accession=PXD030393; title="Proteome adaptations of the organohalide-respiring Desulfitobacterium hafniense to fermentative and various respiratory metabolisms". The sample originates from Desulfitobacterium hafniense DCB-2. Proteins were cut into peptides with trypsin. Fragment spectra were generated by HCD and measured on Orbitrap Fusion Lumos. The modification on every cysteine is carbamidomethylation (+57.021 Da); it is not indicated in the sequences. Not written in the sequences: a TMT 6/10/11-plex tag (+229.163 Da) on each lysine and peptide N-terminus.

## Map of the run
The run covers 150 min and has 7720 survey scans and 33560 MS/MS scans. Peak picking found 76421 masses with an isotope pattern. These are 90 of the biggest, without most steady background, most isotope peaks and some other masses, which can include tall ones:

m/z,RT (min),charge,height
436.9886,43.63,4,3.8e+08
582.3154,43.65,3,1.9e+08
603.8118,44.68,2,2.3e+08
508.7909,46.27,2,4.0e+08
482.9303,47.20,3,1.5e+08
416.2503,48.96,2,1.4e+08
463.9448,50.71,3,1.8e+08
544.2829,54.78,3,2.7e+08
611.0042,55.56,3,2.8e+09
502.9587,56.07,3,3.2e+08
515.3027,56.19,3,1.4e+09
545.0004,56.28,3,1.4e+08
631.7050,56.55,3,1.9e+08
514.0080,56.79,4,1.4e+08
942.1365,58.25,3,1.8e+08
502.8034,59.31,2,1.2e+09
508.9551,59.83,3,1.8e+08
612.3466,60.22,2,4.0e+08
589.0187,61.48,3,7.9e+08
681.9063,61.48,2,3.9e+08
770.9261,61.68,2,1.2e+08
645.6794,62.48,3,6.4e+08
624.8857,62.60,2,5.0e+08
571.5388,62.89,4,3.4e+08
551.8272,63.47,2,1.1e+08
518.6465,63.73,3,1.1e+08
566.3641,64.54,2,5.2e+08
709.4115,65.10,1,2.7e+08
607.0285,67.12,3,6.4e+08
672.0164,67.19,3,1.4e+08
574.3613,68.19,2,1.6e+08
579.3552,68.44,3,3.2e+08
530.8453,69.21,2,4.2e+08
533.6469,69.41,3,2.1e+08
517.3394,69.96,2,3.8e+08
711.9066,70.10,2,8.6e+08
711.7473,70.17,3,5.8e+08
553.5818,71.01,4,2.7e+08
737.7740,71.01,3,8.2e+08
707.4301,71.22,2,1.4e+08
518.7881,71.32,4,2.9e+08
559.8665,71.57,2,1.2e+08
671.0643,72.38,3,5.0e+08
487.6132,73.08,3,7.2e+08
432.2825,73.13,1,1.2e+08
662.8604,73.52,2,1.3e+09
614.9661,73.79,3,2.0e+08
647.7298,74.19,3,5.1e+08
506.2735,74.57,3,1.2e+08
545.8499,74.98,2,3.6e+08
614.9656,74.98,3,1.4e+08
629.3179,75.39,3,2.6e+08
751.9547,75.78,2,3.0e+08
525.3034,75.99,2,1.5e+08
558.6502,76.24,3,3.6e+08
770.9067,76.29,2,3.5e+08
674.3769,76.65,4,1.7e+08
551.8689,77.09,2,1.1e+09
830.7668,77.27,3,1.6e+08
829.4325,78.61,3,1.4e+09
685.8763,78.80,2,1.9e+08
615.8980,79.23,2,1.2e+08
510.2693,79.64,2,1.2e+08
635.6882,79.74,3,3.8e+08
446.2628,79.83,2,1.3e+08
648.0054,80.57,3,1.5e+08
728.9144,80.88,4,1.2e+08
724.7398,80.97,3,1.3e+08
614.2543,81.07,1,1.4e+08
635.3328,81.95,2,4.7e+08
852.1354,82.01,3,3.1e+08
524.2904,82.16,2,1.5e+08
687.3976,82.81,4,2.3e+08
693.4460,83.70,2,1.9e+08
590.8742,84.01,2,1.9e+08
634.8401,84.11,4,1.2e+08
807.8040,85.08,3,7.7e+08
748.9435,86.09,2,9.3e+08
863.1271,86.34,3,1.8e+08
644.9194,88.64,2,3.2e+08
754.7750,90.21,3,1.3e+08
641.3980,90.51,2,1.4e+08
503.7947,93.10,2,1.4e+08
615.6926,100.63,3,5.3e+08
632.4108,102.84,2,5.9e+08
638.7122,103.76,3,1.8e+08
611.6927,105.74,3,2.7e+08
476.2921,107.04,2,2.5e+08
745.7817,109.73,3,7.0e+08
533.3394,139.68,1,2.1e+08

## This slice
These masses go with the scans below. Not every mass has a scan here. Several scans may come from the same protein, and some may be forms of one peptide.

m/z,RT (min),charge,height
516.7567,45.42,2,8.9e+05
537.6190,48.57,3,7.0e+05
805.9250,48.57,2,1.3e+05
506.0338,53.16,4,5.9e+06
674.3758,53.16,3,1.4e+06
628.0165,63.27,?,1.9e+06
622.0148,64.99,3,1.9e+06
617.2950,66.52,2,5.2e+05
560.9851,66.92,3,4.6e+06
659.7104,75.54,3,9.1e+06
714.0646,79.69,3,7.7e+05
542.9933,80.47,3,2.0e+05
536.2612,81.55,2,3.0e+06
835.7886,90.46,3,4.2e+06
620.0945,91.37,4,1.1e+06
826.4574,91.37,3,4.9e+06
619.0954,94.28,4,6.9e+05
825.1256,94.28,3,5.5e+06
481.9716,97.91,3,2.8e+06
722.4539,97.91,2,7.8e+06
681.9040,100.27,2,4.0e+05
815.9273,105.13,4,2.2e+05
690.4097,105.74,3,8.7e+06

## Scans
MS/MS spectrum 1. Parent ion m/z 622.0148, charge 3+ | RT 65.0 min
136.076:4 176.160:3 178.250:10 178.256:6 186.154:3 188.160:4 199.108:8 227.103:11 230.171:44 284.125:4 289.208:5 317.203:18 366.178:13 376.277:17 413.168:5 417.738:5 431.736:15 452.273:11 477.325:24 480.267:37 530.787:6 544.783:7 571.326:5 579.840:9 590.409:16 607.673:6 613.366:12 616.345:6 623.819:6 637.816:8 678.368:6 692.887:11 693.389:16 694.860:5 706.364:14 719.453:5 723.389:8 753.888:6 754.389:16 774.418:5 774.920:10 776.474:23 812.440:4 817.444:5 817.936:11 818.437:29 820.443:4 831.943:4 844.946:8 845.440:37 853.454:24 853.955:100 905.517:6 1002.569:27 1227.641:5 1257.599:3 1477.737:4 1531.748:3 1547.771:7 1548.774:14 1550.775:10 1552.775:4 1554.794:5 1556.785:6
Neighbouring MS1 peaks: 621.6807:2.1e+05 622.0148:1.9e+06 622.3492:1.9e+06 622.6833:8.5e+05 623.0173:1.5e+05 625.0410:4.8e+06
Fragment matches: 376.277: y1 | 477.325: y2 | 590.409: y3 | 719.453: y4 | 776.474: y5 | 905.517: y6 | 1002.569: y7 | 579.840: y8++ | 692.887: y10++ | 774.418: y11++ | 317.203: b1 | 480.267: b2 | 706.364: b4 | 431.736: b5++ | 544.783: b7++ | 637.816: b9++ | 571.326: y8-NH3++ | 845.440: b5-NH3 | 1257.599: b9-NH3 | 289.208: a1 | 452.273: a2 | 678.368: a4 | 616.345: p-NH3+++ | 199.108: int(PE-CO) | 227.103: int(PE) | 284.125: int(PEG) | 413.168: int(PEGE) | 136.076: Y immonium | 230.171: intact tag | 693.389: y10++ isotope | 774.920: y11++ isotope
Best hit: SYPERPEGELTK
P(correct): 0.99
Other candidates: none found
Protein: Ribonuclease 3 (rnc, B8FRR9)

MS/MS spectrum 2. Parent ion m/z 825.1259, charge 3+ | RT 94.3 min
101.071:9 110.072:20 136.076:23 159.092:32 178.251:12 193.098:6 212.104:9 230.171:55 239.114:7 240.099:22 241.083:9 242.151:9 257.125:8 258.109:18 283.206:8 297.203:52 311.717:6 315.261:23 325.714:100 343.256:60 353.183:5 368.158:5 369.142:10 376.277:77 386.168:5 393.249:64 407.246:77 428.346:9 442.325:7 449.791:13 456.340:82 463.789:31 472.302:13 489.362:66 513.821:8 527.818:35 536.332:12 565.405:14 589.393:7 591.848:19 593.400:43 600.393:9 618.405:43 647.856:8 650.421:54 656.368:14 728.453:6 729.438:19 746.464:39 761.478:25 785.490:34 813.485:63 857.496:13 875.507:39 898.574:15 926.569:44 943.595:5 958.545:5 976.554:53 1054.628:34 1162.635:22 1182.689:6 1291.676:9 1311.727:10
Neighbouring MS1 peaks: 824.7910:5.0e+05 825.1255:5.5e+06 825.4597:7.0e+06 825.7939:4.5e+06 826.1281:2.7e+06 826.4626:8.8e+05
Fragment matches: 376.277: y1 | 489.362: y2 | 618.405: y3 | 746.464: y4 | 875.507: y5 | 976.554: y6 | 1162.635: y7 | 1291.676: y8 | 343.256: b1 | 456.340: b2 | 593.400: b3 | 297.203: b3++ | 650.421: b4 | 325.714: b4++ | 813.485: b5 | 407.246: b5++ | 926.569: b6 | 463.789: b6++ | 1054.628: b7 | 527.818: b7++ | 1182.689: b8 | 591.848: b8++ | 1311.727: b9 | 656.368: b9++ | 600.393: y3-H2O | 728.453: y4-H2O | 729.438: y4-NH3 | 857.496: y5-H2O | 958.545: y6-H2O | 647.856: b9-NH3++ | 315.261: a1 | 428.346: a2 | 565.405: a3 | 785.490: a5 | 898.574: a6 | 240.099: int(QE-H2O) | 242.151: int(LQ) | 257.125: int(QQ) | 258.109: int(QE) | 368.158: int(QQE-H2O) | 386.168: int(QQE) | 101.071: Q immonium | 110.072: H immonium | 136.076: Y immonium | 159.092: W immonium | 230.171: intact tag
Best hit: IIHGYLQQEWTEQELK
P(correct): 0.99
Other candidates: none found
Protein: Precorrin-8X methylmutase CbiC/CobH (Dhaf_1303, B8G241)

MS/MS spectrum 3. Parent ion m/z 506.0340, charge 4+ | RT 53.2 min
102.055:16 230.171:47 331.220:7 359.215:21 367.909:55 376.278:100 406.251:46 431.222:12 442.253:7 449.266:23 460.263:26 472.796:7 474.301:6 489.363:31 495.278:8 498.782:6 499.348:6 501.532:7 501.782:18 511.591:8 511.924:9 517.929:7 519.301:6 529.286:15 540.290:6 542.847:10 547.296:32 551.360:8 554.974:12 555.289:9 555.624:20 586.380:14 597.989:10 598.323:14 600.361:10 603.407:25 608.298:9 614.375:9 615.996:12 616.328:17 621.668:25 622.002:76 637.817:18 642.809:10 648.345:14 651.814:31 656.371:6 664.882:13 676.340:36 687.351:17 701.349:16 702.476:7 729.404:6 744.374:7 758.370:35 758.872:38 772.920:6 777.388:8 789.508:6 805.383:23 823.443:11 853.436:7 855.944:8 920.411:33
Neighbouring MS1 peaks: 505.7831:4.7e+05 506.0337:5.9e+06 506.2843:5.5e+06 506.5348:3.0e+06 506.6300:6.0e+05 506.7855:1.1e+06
Fragment matches: 376.278: y1 | 489.363: y2 | 603.407: y3 | 702.476: y4 | 789.508: y5 | 551.360: y7++ | 367.909: y7+++ | 406.251: y8+++ | 449.266: y9+++ | 554.974: y12+++ | 359.215: b1 | 460.263: b2 | 547.296: b3 | 676.340: b4 | 805.383: b5 | 920.411: b6 | 511.591: b11+++ | 586.380: y3-NH3 | 542.847: y7-NH3++ | 600.361: y8-NH3++ | 664.882: y9-NH3++ | 729.404: y10-NH3++ | 772.920: y11-NH3++ | 823.443: y12-NH3++ | 442.253: b2-H2O | 529.286: b3-H2O | 608.298: b8-NH3++ | 651.814: b9-NH3++ | 701.349: b10-NH3++ | 758.370: b11-NH3++ | 331.220: a1 | 519.301: a3 | 648.345: a4 | 777.388: a5 | 501.532: p-H2O++++ | 501.782: p-NH3++++ | 102.055: E immonium | 230.171: intact tag | 511.924: b11+++ isotope | 758.872: b11-NH3++ isotope
Best hit: ETSEEDRRSVNIK
P(correct): 0.99
Other candidates: none found
Protein: Transcriptional regulator, MarR family (Dhaf_0324, B8G0X2)

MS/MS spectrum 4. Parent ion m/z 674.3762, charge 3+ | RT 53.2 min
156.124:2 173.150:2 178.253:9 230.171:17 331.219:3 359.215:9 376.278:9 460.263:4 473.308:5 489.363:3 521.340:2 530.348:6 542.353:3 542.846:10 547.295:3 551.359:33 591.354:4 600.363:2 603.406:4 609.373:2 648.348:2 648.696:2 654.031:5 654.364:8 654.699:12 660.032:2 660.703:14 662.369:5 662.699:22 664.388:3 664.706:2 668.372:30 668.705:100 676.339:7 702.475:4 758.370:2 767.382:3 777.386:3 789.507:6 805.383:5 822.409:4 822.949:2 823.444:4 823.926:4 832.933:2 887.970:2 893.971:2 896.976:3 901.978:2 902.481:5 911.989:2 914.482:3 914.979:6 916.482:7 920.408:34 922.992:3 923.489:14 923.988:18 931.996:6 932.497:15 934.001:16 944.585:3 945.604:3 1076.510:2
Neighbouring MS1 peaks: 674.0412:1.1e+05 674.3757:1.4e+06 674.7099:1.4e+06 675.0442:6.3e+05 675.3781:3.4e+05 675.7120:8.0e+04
Same neutral mass as scan 3, in a different charge state and at about the same time. Recurring here: that scan's b5, b6, y1, y2, y3, y4, y5 and y7++.
Fragment matches: 376.278: y1 | 489.363: y2 | 603.406: y3 | 702.475: y4 | 789.507: y5 | 945.604: y6 | 473.308: y6++ | 551.359: y7++ | 359.215: b1 | 460.263: b2 | 547.295: b3 | 676.339: b4 | 805.383: b5 | 920.408: b6 | 1076.510: b7 | 542.353: y7-H2O++ | 542.846: y7-NH3++ | 600.363: y8-NH3++ | 664.388: y9-H2O++ | 822.949: y12-H2O++ | 823.444: y12-NH3++ | 758.370: b11-NH3++ | 331.219: a1 | 648.348: a4 | 777.386: a5 | 668.372: p-H2O+++ | 668.705: p-NH3+++ | 230.171: intact tag
Best hit: ETSEEDRRSVNIK
P(correct): 0.99
Other candidates: none found
Protein: Transcriptional regulator, MarR family (Dhaf_0324, B8G0X2)

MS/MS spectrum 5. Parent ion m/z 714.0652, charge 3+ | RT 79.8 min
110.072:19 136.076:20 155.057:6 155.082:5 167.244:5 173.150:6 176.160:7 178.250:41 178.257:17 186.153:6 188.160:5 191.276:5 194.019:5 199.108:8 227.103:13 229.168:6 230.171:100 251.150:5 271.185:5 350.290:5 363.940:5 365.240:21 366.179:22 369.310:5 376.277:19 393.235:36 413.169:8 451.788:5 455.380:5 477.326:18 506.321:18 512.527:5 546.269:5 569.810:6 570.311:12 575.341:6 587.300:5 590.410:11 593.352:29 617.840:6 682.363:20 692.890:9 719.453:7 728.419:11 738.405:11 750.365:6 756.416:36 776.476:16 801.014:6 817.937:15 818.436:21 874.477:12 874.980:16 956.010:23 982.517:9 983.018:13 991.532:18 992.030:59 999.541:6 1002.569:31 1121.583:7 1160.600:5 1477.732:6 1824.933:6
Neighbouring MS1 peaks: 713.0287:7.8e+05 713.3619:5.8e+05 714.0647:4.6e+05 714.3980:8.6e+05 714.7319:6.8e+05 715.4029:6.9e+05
Against scan 1, the neutral mass is about 276.15 Da heavier. The peaks in common include scan 1's y1, y2, y3, y4, y5, y7 and y10++. Moved by the same mass, divided by the ion's charge: that scan's b1 to 593.352 (b3 here), b2 to 756.416 (b4 here), b4 to 982.517 (b6 here), b5++ to 569.810 (b7++ here).
Fragment matches: 376.277: y1 | 477.326: y2 | 590.410: y3 | 719.453: y4 | 776.476: y5 | 1002.569: y7 | 692.890: y10++ | 817.937: y12++ | 874.477: y13++ | 393.235: b1 | 506.321: b2 | 593.352: b3 | 756.416: b4 | 982.517: b6 | 569.810: b7++ | 575.341: b3-H2O | 738.405: b4-H2O | 1121.583: b7-NH3 | 365.240: a1 | 728.419: a4 | 413.169: int(PEGE) | 546.269: int(YPER) | 136.076: Y immonium | 230.171: intact tag | 818.436: y12++ isotope | 874.980: y13++ isotope
Best hit: YLSYPERPEGELTK
P(correct): 0.99
Other candidates: none found
Protein: Ribonuclease 3 (rnc, B8FRR9)

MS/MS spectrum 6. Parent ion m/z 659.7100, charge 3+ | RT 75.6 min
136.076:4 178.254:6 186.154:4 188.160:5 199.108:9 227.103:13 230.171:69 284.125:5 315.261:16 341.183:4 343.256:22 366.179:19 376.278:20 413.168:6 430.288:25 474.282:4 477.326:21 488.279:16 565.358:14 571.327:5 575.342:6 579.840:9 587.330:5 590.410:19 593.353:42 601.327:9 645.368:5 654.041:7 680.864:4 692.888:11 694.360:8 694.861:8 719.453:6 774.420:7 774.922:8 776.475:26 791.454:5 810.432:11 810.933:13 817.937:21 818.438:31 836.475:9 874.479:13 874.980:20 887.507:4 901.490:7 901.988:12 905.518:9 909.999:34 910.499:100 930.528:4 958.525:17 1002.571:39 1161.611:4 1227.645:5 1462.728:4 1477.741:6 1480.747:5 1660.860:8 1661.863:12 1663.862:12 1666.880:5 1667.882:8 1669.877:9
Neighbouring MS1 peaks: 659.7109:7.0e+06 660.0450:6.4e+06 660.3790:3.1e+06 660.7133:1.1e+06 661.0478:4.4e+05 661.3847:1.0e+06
Against scan 1, the neutral mass is about 113.09 Da heavier. The peaks in common include scan 1's y3, y4, y5, y6, y7, y8++, y10++ and y11++. Shifted by that mass, divided by the ion's charge: that scan's b1 to 430.288 (b2 here), b2 to 593.353 (b3 here), b5++ to 488.279 (b6++ here), b7++ to 601.327 (b8++ here), b9++ to 694.360 (b10++ here).
Fragment matches: 376.278: y1 | 477.326: y2 | 590.410: y3 | 719.453: y4 | 776.475: y5 | 905.518: y6 | 1002.571: y7 | 579.840: y8++ | 692.888: y10++ | 774.420: y11++ | 817.937: y12++ | 343.256: b1 | 430.288: b2 | 593.353: b3 | 488.279: b6++ | 601.327: b8++ | 694.360: b10++ | 887.507: y6-H2O | 571.327: y8-NH3++ | 575.342: b3-H2O | 958.525: b6-NH3 | 315.261: a1 | 565.358: a3 | 199.108: int(PE-CO) | 227.103: int(PE) | 284.125: int(PEG) | 413.168: int(PEGE) | 136.076: Y immonium | 230.171: intact tag | 694.861: b10++ isotope | 774.922: y11++ isotope | 818.438: y12++ isotope
Best hit: LSYPERPEGELTK
P(correct): 0.99
Other candidates: none found
Protein: Ribonuclease 3 (rnc, B8FRR9)

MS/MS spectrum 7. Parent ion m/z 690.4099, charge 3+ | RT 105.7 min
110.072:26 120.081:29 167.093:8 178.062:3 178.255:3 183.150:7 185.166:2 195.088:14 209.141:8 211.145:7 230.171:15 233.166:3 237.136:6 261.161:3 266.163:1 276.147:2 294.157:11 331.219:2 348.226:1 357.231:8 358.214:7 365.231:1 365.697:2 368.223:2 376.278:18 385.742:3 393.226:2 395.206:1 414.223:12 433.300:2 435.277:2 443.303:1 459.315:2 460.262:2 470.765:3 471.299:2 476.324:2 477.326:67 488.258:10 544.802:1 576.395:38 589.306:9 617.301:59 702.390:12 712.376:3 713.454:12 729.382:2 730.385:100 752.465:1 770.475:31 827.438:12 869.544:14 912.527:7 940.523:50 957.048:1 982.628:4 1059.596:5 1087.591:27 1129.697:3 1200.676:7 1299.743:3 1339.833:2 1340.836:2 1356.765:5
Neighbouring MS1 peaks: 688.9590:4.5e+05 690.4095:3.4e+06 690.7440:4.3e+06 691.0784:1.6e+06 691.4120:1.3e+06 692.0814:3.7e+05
Fragment matches: 376.278: y1 | 477.326: y2 | 576.395: y3 | 713.454: y4 | 357.231: y4++ | 770.475: y5 | 385.742: y5++ | 869.544: y6 | 435.277: y6++ | 982.628: y7 | 1129.697: y8 | 1339.833: y10 | 488.258: b2 | 617.301: b3 | 730.385: b4 | 827.438: b5 | 940.523: b6 | 1087.591: b7 | 1200.676: b8 | 1299.743: b9 | 1356.765: b10 | 459.315: y2-H2O | 348.226: y4-H2O++ | 752.465: y5-H2O | 712.376: b4-H2O | 331.219: a1 | 460.262: a2 | 589.306: a3 | 702.390: a4 | 912.527: a6 | 1059.596: a7 | 167.093: int(GH-CO) | 183.150: int(IP-CO) | 195.088: int(GH) | 209.141: int(HV-CO) | 211.145: int(IP) | 233.166: int(IF-CO) | 237.136: int(HV) | 261.161: int(IF) | 294.157: int(VGH) | 358.214: int(PIF) | 393.226: int(VGHV) | 395.206: int(GHVT) | 471.299: int(IPIF) | 110.072: H immonium | 120.081: F immonium | 230.171: intact tag | 1340.836: y10 isotope
Best hit: EEEIPIFLVGHVTK
P(correct): 0.99
Other candidates: none found
Protein: DNA repair protein RadA (radA, B8G1T4)

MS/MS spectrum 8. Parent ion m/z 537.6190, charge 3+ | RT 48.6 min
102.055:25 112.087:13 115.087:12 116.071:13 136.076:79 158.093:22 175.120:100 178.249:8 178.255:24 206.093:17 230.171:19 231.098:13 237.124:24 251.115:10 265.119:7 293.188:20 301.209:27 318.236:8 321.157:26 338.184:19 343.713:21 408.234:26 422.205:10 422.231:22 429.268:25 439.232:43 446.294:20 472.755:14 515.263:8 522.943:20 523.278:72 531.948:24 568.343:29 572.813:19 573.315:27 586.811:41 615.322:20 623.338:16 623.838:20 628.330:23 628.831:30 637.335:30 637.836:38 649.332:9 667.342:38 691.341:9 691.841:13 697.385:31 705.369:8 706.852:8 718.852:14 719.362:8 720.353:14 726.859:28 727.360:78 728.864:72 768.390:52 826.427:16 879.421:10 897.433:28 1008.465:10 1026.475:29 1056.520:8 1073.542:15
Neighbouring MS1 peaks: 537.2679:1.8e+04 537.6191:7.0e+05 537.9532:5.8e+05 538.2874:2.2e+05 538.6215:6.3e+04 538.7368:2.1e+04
Fragment matches: 175.120: y1 | 338.184: y2 | 439.232: y3 | 667.342: y5 | 768.390: y6 | 897.433: y7 | 1026.475: y8 | 301.209: b1 | 429.268: b2 | 293.188: b3++ | 422.231: b5++ | 472.755: b6++ | 1073.542: b7 | 586.811: b8++ | 637.335: b9++ | 158.093: y1-NH3 | 321.157: y2-NH3 | 422.205: y3-NH3 | 649.332: y5-H2O | 879.421: y7-H2O | 1008.465: y8-H2O | 568.343: b3-NH3 | 697.385: b4-NH3 | 826.427: b5-NH3 | 1056.520: b7-NH3 | 628.330: b9-H2O++ | 231.098: int(ET) | 237.124: int(TY-CO) | 265.119: int(TY) | 102.055: E immonium | 112.087: R-NH3 immonium | 136.076: Y immonium | 230.171: intact tag | 628.831: b9-H2O++ isotope | 637.836: b9++ isotope
Best hit: AQREETEVTYR
P(correct): 0.99
Other candidates: none found
Protein: Ribonuclease 3 (rnc, B8FRR9)

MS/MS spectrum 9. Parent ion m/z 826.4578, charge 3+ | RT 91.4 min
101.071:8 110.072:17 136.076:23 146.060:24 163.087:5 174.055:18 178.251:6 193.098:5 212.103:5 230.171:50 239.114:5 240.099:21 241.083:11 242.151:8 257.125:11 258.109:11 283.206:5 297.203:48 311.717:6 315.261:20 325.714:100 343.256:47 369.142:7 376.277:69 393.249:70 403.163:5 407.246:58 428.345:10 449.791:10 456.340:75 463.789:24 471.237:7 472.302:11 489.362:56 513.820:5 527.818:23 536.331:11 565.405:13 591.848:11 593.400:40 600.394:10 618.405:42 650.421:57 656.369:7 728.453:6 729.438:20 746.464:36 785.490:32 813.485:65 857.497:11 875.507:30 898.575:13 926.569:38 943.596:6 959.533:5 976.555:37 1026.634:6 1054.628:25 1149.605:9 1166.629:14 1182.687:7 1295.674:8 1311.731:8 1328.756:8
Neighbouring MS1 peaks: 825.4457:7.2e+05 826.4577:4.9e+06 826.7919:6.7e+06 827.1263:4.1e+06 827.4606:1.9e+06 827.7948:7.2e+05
Against scan 2, this peptide measures about 4.00 Da heavier. Recurring here: scan 2's b9, b9++, y1, y2, y3, y4, y5 and y6. Shifted by that mass: scan 2's y7 to 1166.629, y8 to 1295.674.
Fragment matches: 376.277: y1 | 489.362: y2 | 618.405: y3 | 746.464: y4 | 875.507: y5 | 976.555: y6 | 1166.629: y7 | 1295.674: y8 | 343.256: b1 | 456.340: b2 | 593.400: b3 | 297.203: b3++ | 650.421: b4 | 325.714: b4++ | 813.485: b5 | 407.246: b5++ | 926.569: b6 | 463.789: b6++ | 1054.628: b7 | 527.818: b7++ | 1182.687: b8 | 591.848: b8++ | 1311.731: b9 | 656.369: b9++ | 600.394: y3-H2O | 728.453: y4-H2O | 729.438: y4-NH3 | 857.497: y5-H2O | 959.533: y6-NH3 | 1149.605: y7-NH3 | 315.261: a1 | 428.345: a2 | 565.405: a3 | 785.490: a5 | 898.575: a6 | 1026.634: a7 | 240.099: int(QE-H2O) | 242.151: int(LQ) | 257.125: int(QQ) | 258.109: int(QE) | 471.237: int(IHGY) | 101.071: Q immonium | 110.072: H immonium | 136.076: Y immonium | 230.171: intact tag
Best hit: IIHGYLQQEW[+3.9949]TEQELK
P(correct): 0.90
Other candidates: none found
Protein: Precorrin-8X methylmutase CbiC/CobH (Dhaf_1303, B8G241)

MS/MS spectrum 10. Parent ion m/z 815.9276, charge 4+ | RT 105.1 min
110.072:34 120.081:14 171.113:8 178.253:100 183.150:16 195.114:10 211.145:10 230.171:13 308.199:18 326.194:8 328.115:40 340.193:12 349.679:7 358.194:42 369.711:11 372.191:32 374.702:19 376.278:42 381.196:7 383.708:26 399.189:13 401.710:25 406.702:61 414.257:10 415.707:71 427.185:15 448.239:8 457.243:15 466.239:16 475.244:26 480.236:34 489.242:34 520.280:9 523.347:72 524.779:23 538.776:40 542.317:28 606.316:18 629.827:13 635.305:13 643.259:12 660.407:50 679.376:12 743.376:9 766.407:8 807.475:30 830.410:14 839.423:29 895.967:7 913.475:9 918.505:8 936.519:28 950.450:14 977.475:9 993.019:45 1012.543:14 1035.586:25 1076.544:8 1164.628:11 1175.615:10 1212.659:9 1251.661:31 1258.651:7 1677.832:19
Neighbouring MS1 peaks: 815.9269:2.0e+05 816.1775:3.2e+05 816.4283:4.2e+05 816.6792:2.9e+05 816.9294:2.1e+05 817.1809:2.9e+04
Fragment matches: 376.278: y1 | 523.347: y2 | 660.407: y3 | 807.475: y4 | 936.519: y5 | 1035.586: y6 | 1164.628: y7 | 1251.661: y8 | 1677.832: y12 | 839.423: y12++ | 895.967: y13++ | 993.019: y15++ | 606.316: b3 | 743.376: b4 | 372.191: b4++ | 830.410: b5 | 415.707: b5++ | 977.475: b6 | 489.242: b6++ | 1076.544: b7 | 538.776: b7++ | 1175.615: b8 | 918.505: y5-H2O | 414.257: b2-CH4SO | 542.317: b3-CH4SO | 679.376: b4-CH4SO | 766.407: b5-CH4SO | 406.702: b5-H2O++ | 913.475: b6-CH4SO | 480.236: b6-H2O++ | 1012.543: b7-CH4SO | 1212.659: b9-CH4SO | 1258.651: b9-H2O | 629.827: b9-H2O++ | 183.150: int(PL-CO) | 195.114: int(PP) | 211.145: int(PL) | 308.199: int(PPL) | 328.115: int(PDD) | 427.185: int(PDDV) | 520.280: int(PPLPD) | 635.305: int(PPLPDD) | 643.259: int(PDDVSE) | 110.072: H immonium | 120.081: F immonium | 230.171: intact tag
Best hit: TM[+15.9949]QHSFVVTPPLPDDVSEVEFHFK
P(correct): 0.99
Other candidates: none found
Protein: Uncharacterized protein (Dhaf_0658, B8FVT7)

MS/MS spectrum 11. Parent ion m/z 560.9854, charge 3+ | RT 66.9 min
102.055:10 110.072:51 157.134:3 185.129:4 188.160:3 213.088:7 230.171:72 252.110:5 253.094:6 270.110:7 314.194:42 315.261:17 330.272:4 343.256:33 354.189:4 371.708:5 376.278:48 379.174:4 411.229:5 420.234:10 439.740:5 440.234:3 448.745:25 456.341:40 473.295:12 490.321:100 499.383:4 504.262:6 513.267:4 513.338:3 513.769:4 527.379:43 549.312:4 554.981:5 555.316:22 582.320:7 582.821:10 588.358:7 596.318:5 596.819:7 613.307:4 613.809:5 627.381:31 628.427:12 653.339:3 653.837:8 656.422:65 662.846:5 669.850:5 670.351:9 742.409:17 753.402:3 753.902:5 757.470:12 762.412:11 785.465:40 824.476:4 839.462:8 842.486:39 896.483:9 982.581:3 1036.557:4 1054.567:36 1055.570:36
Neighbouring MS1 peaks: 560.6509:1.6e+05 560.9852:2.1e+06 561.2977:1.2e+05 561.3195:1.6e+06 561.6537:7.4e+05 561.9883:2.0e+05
Fragment matches: 376.278: y1 | 490.321: y2 | 627.381: y3 | 314.194: y3++ | 742.409: y4 | 371.708: y4++ | 839.462: y5 | 420.234: y5++ | 896.483: y6 | 448.745: y6++ | 513.267: y7++ | 613.307: y9++ | 669.850: y10++ | 343.256: b1 | 456.341: b2 | 527.379: b3 | 656.422: b4 | 785.465: b5 | 842.486: b6 | 1054.567: b8 | 596.318: b9++ | 653.339: b10++ | 473.295: y2-NH3 | 411.229: y5-H2O++ | 439.740: y6-H2O++ | 440.234: y6-NH3++ | 504.262: y7-H2O++ | 824.476: b6-H2O | 1036.557: b8-H2O | 315.261: a1 | 499.383: a3 | 628.427: a4 | 757.470: a5 | 554.981: p-H2O+++ | 157.134: int(LA-CO) | 185.129: int(LA) | 213.088: int(PD) | 252.110: int(HN) | 253.094: int(DH) | 270.110: int(GPD) | 102.055: E immonium | 110.072: H immonium | 230.171: intact tag | 513.769: y7++ isotope | 596.819: b9++ isotope | 613.809: y9++ isotope | 1055.570: b8 isotope
Best hit: ILAEEGPDHNK
P(correct): 0.99
Other candidates: none found
Protein: Ribonuclease 3 (rnc, B8FRR9)

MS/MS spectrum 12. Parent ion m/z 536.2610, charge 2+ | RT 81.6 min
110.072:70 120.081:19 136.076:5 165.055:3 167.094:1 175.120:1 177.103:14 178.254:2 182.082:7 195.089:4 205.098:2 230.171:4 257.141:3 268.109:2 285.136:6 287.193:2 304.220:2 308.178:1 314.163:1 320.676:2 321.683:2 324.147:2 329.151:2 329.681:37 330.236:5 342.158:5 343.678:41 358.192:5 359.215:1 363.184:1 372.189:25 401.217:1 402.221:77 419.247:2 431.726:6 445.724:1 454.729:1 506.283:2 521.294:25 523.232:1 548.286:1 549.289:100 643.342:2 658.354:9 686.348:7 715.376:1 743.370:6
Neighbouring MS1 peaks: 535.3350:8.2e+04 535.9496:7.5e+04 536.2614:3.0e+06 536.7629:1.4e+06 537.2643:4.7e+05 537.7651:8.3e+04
Fragment matches: 182.082: y1 | 329.151: y2 | 523.232: y4 | 287.193: b1 | 402.221: b2 | 549.289: b3 | 686.348: b4 | 343.678: b4++ | 743.370: b5 | 372.189: b5++ | 445.724: b6++ | 363.184: b5-H2O++ | 521.294: a3 | 658.354: a4 | 715.376: a5 | 167.094: int(HG-CO) | 177.103: int(GF-CO) | 195.089: int(HG) | 205.098: int(GF) | 257.141: int(FH-CO) | 285.136: int(FH) | 342.158: int(FHG) | 110.072: H immonium | 120.081: F immonium | 136.076: Y immonium | 230.171: intact tag
Best hit: GDFHGFY
P(correct): 0.95
Other candidates: none found
Protein: Transcriptional regulator, MarR family (Dhaf_0324, B8G0X2)

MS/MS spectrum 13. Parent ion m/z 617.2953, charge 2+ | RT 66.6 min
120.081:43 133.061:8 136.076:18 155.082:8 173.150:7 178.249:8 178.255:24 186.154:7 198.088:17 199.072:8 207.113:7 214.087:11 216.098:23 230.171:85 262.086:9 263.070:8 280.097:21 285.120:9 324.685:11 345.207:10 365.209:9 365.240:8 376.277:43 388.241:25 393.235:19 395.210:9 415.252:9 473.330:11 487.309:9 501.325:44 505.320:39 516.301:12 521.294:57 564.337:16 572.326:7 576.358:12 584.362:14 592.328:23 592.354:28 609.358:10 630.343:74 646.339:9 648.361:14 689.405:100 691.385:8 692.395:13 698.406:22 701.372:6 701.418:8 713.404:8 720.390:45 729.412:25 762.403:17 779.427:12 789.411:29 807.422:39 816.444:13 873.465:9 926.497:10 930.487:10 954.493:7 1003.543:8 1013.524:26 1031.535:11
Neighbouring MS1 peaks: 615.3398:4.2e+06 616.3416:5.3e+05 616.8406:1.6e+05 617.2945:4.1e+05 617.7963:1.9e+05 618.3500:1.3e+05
Fragment matches: 133.061: y1 | 280.097: y2 | 393.235: b1 | 521.294: b2 | 592.328: b3 | 720.390: b4 | 807.422: b5 | 954.493: b6 | 216.098: y2-CH4SO | 262.086: y2-H2O | 263.070: y2-NH3 | 789.411: b5-H2O | 365.240: a1 | 564.337: a3 | 692.395: a4 | 779.427: a5 | 926.497: a6 | 120.081: F immonium | 136.076: Y immonium | 230.171: intact tag
Best hit: YQAQSFM[+15.9949]N
P(correct): 0.99
Other candidates: none found
Protein: Transcriptional regulator, MarR family (Dhaf_0324, B8G0X2)

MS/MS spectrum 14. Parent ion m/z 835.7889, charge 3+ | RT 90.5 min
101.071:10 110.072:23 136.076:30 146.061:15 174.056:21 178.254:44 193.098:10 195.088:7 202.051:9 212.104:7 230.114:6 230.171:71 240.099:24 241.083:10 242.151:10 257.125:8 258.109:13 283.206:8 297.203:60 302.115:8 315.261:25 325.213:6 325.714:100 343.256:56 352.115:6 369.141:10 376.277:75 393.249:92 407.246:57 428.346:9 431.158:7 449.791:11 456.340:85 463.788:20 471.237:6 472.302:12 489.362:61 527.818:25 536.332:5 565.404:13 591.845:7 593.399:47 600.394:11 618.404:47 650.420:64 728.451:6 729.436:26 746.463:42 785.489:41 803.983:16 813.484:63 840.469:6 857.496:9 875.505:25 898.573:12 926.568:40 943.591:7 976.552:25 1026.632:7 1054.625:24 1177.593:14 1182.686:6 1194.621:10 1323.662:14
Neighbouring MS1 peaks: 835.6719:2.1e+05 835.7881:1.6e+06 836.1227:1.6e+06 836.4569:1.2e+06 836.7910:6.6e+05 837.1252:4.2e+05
Relative to scan 2, the neutral mass is about 31.99 Da heavier. The peaks in common include scan 2's b8, b8++, y1, y2, y3, y4, y5 and y6. Shifted by that mass: scan 2's y7 to 1194.621, y8 to 1323.662.
Fragment matches: 376.277: y1 | 489.362: y2 | 618.404: y3 | 746.463: y4 | 875.505: y5 | 976.552: y6 | 1194.621: y7 | 1323.662: y8 | 343.256: b1 | 456.340: b2 | 593.399: b3 | 297.203: b3++ | 650.420: b4 | 325.714: b4++ | 813.484: b5 | 407.246: b5++ | 926.568: b6 | 463.788: b6++ | 1054.625: b7 | 527.818: b7++ | 1182.686: b8 | 591.845: b8++ | 600.394: y3-H2O | 728.451: y4-H2O | 729.436: y4-NH3 | 857.496: y5-H2O | 1177.593: y7-NH3 | 315.261: a1 | 428.346: a2 | 565.404: a3 | 785.489: a5 | 898.573: a6 | 1026.632: a7 | 195.088: int(HG) | 230.114: int(QE-CO) | 240.099: int(QE-H2O) | 242.151: int(LQ) | 257.125: int(QQ) | 258.109: int(QE) | 471.237: int(IHGY) | 101.071: Q immonium | 110.072: H immonium | 136.076: Y immonium | 230.171: intact tag
Best hit: IIHGYLQQEW[+31.9898]TEQELK
P(correct): 0.90
Other candidates: none found
Protein: Precorrin-8X methylmutase CbiC/CobH (Dhaf_1303, B8G241)

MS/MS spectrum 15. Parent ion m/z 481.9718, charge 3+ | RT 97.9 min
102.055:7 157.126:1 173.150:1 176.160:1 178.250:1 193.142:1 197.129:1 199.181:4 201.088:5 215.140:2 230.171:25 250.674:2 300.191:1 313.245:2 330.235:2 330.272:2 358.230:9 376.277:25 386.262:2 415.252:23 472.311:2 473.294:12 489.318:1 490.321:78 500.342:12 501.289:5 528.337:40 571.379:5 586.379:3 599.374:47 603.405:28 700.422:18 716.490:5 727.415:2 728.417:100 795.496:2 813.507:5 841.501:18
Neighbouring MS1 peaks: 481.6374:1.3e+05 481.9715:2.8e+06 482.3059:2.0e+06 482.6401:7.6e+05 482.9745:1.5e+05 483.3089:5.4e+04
Fragment matches: 376.277: y1 | 490.321: y2 | 603.405: y3 | 716.490: y4 | 358.230: b1 | 415.252: b2 | 528.337: b3 | 599.374: b4 | 728.417: b5 | 841.501: b6 | 472.311: y2-H2O | 473.294: y2-NH3 | 586.379: y3-NH3 | 330.235: a1 | 500.342: a3 | 571.379: a4 | 700.422: a5 | 813.507: a6 | 201.088: int(AE) | 102.055: E immonium | 230.171: intact tag
Best hit: QGLAELLNK
P(correct): 0.99
Other candidates: none found
Protein: Transcriptional regulator, MarR family (Dhaf_0324, B8G0X2)

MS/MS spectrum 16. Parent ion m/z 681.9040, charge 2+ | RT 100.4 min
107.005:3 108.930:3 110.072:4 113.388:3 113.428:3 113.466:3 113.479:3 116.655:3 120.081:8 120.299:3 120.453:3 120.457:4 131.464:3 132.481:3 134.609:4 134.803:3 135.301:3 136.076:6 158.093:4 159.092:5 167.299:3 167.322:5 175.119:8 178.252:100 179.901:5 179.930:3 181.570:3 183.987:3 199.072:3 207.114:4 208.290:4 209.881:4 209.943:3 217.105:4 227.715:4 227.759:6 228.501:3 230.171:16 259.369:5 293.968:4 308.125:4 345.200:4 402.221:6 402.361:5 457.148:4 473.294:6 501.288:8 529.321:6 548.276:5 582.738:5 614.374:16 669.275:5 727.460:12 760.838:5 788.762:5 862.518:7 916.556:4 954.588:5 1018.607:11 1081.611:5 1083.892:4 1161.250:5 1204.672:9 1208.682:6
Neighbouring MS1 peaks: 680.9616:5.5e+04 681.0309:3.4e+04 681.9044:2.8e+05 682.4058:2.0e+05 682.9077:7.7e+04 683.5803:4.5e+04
Fragment matches: 175.119: y1 | 862.518: y7 | 1018.607: y9 | 345.200: b1 | 402.221: b2 | 501.288: b3 | 614.374: b4 | 727.460: b5 | 954.588: b7 | 158.093: y1-NH3 | 473.294: a3 | 120.081: F immonium | 230.171: intact tag
Best hit: DGVIILNFSR
P(correct): 0.99
Other candidates: none found
Protein: D-3-phosphoglycerate dehydrogenase (Dhaf_4578, B8FWT1)

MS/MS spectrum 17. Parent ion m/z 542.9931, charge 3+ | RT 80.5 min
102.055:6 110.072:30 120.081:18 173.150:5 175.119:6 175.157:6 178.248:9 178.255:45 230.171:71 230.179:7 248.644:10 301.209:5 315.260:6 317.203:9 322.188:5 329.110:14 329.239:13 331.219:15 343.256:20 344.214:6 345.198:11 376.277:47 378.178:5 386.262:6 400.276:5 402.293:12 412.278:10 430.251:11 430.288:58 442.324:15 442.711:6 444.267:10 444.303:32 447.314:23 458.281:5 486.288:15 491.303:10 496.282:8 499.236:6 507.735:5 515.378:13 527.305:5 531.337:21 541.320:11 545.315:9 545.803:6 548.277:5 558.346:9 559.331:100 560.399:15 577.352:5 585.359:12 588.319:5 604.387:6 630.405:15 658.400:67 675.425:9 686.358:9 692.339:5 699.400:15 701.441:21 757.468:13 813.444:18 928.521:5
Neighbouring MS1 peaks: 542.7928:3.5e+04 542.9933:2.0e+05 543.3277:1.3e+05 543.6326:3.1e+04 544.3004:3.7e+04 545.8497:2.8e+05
Fragment matches: 376.277: y1 | 491.303: y2 | 604.387: y3 | 701.441: y4 | 301.209: b1 | 486.288: b4 | 585.359: b5 | 699.400: b6 | 813.444: b7 | 230.171: intact tag
Best hit: AGAGVNNIPLDK
P(correct): 0.90
Other candidates: none found
Protein: D-3-phosphoglycerate dehydrogenase (Dhaf_4578, B8FWT1)

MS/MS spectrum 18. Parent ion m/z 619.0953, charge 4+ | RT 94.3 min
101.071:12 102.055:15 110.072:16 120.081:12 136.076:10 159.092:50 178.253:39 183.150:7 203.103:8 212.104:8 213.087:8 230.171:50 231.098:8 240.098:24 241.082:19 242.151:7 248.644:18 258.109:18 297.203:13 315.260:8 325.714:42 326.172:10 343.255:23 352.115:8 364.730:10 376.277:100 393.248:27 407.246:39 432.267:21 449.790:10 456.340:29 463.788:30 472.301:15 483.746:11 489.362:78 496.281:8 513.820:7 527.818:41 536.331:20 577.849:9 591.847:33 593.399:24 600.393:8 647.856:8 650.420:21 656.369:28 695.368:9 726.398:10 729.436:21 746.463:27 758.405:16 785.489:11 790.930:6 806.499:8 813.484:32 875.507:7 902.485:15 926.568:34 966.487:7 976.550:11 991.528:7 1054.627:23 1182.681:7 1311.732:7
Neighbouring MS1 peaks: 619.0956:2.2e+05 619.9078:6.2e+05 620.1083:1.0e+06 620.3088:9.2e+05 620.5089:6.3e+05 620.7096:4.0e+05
The same neutral mass as scan 2, at another charge and at about the same time. The peaks in common include that scan's b8++, b9, b9++, y1, y2, y4, y5 and y6.
Fragment matches: 376.277: y1 | 489.362: y2 | 746.463: y4 | 875.507: y5 | 976.550: y6 | 343.255: b1 | 456.340: b2 | 593.399: b3 | 297.203: b3++ | 650.420: b4 | 325.714: b4++ | 813.484: b5 | 407.246: b5++ | 926.568: b6 | 463.788: b6++ | 1054.627: b7 | 527.818: b7++ | 1182.681: b8 | 591.847: b8++ | 1311.732: b9 | 656.369: b9++ | 600.393: y3-H2O | 729.436: y4-NH3 | 364.730: y4-H2O++ | 647.856: b9-NH3++ | 790.930: b11-H2O++ | 315.260: a1 | 785.489: a5 | 203.103: int(TE-CO) | 213.087: int(TE-H2O) | 231.098: int(TE) | 240.098: int(QE-H2O) | 242.151: int(LQ) | 258.109: int(QE) | 101.071: Q immonium | 102.055: E immonium | 110.072: H immonium | 136.076: Y immonium | 159.092: W immonium | 230.171: intact tag
Best hit: IIHGYLQQEWTEQELK
P(correct): 0.99
Other candidates: none found
Protein: Precorrin-8X methylmutase CbiC/CobH (Dhaf_1303, B8G241)

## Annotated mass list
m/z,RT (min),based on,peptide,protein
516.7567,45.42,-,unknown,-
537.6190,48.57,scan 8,AQREETEVTYR,rnc
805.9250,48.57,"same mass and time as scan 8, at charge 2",AQREETEVTYR,rnc
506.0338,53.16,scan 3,ETSEEDRRSVNIK,"Transcriptional regulator, MarR family (B8G0X2)"
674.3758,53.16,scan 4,ETSEEDRRSVNIK,"Transcriptional regulator, MarR family (B8G0X2)"
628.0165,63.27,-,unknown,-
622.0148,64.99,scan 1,SYPERPEGELTK,rnc
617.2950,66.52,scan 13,YQAQSFM[+15.9949]N,"Transcriptional regulator, MarR family (B8G0X2)"
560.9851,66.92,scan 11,ILAEEGPDHNK,rnc
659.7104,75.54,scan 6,LSYPERPEGELTK,rnc
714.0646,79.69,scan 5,YLSYPERPEGELTK,rnc
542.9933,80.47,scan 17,AGAGVNNIPLDK,D-3-phosphoglycerate dehydrogenase (B8FWT1)
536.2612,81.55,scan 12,GDFHGFY,"Transcriptional regulator, MarR family (B8G0X2)"
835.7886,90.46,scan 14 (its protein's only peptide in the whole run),IIHGYLQQEW[+31.9898]TEQELK,Precorrin-8X methylmutase CbiC/CobH (B8G241) (rests on one peptide)
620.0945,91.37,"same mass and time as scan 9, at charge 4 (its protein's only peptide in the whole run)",IIHGYLQQEW[+3.9949]TEQELK,Precorrin-8X methylmutase CbiC/CobH (B8G241) (rests on one peptide)
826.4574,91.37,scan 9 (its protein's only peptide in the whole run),IIHGYLQQEW[+3.9949]TEQELK,Precorrin-8X methylmutase CbiC/CobH (B8G241) (rests on one peptide)
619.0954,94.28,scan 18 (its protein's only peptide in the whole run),IIHGYLQQEWTEQELK,Precorrin-8X methylmutase CbiC/CobH (B8G241) (rests on one peptide)
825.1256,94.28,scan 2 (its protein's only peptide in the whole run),IIHGYLQQEWTEQELK,Precorrin-8X methylmutase CbiC/CobH (B8G241) (rests on one peptide)
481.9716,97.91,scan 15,QGLAELLNK,"Transcriptional regulator, MarR family (B8G0X2)"
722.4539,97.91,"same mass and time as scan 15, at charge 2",QGLAELLNK,"Transcriptional regulator, MarR family (B8G0X2)"
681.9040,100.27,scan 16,DGVIILNFSR,D-3-phosphoglycerate dehydrogenase (B8FWT1)
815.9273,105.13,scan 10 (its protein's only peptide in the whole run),TM[+15.9949]QHSFVVTPPLPDDVSEVEFHFK,Uncharacterized protein (B8FVT7) (rests on one peptide)
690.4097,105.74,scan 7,EEEIPIFLVGHVTK,radA

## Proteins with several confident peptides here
- Scans 1, 5, 6, 8 and 11: 5 peptides of Ribonuclease 3 (rnc, B8FRR9). These scans cover residues 93-106 and 199-220 of its 262 residues.
- Scans 3, 4, 12, 13 and 15: 4 peptides of Transcriptional regulator, MarR family (Dhaf_0324, B8G0X2). These scans cover residues 22-29, 67-75, 85-97 and 177-183 of its 203 residues.
- Scans 16 and 17: 2 peptides of D-3-phosphoglycerate dehydrogenase (Dhaf_4578, B8FWT1). These scans cover residues 56-67 and 220-229 of its 387 residues.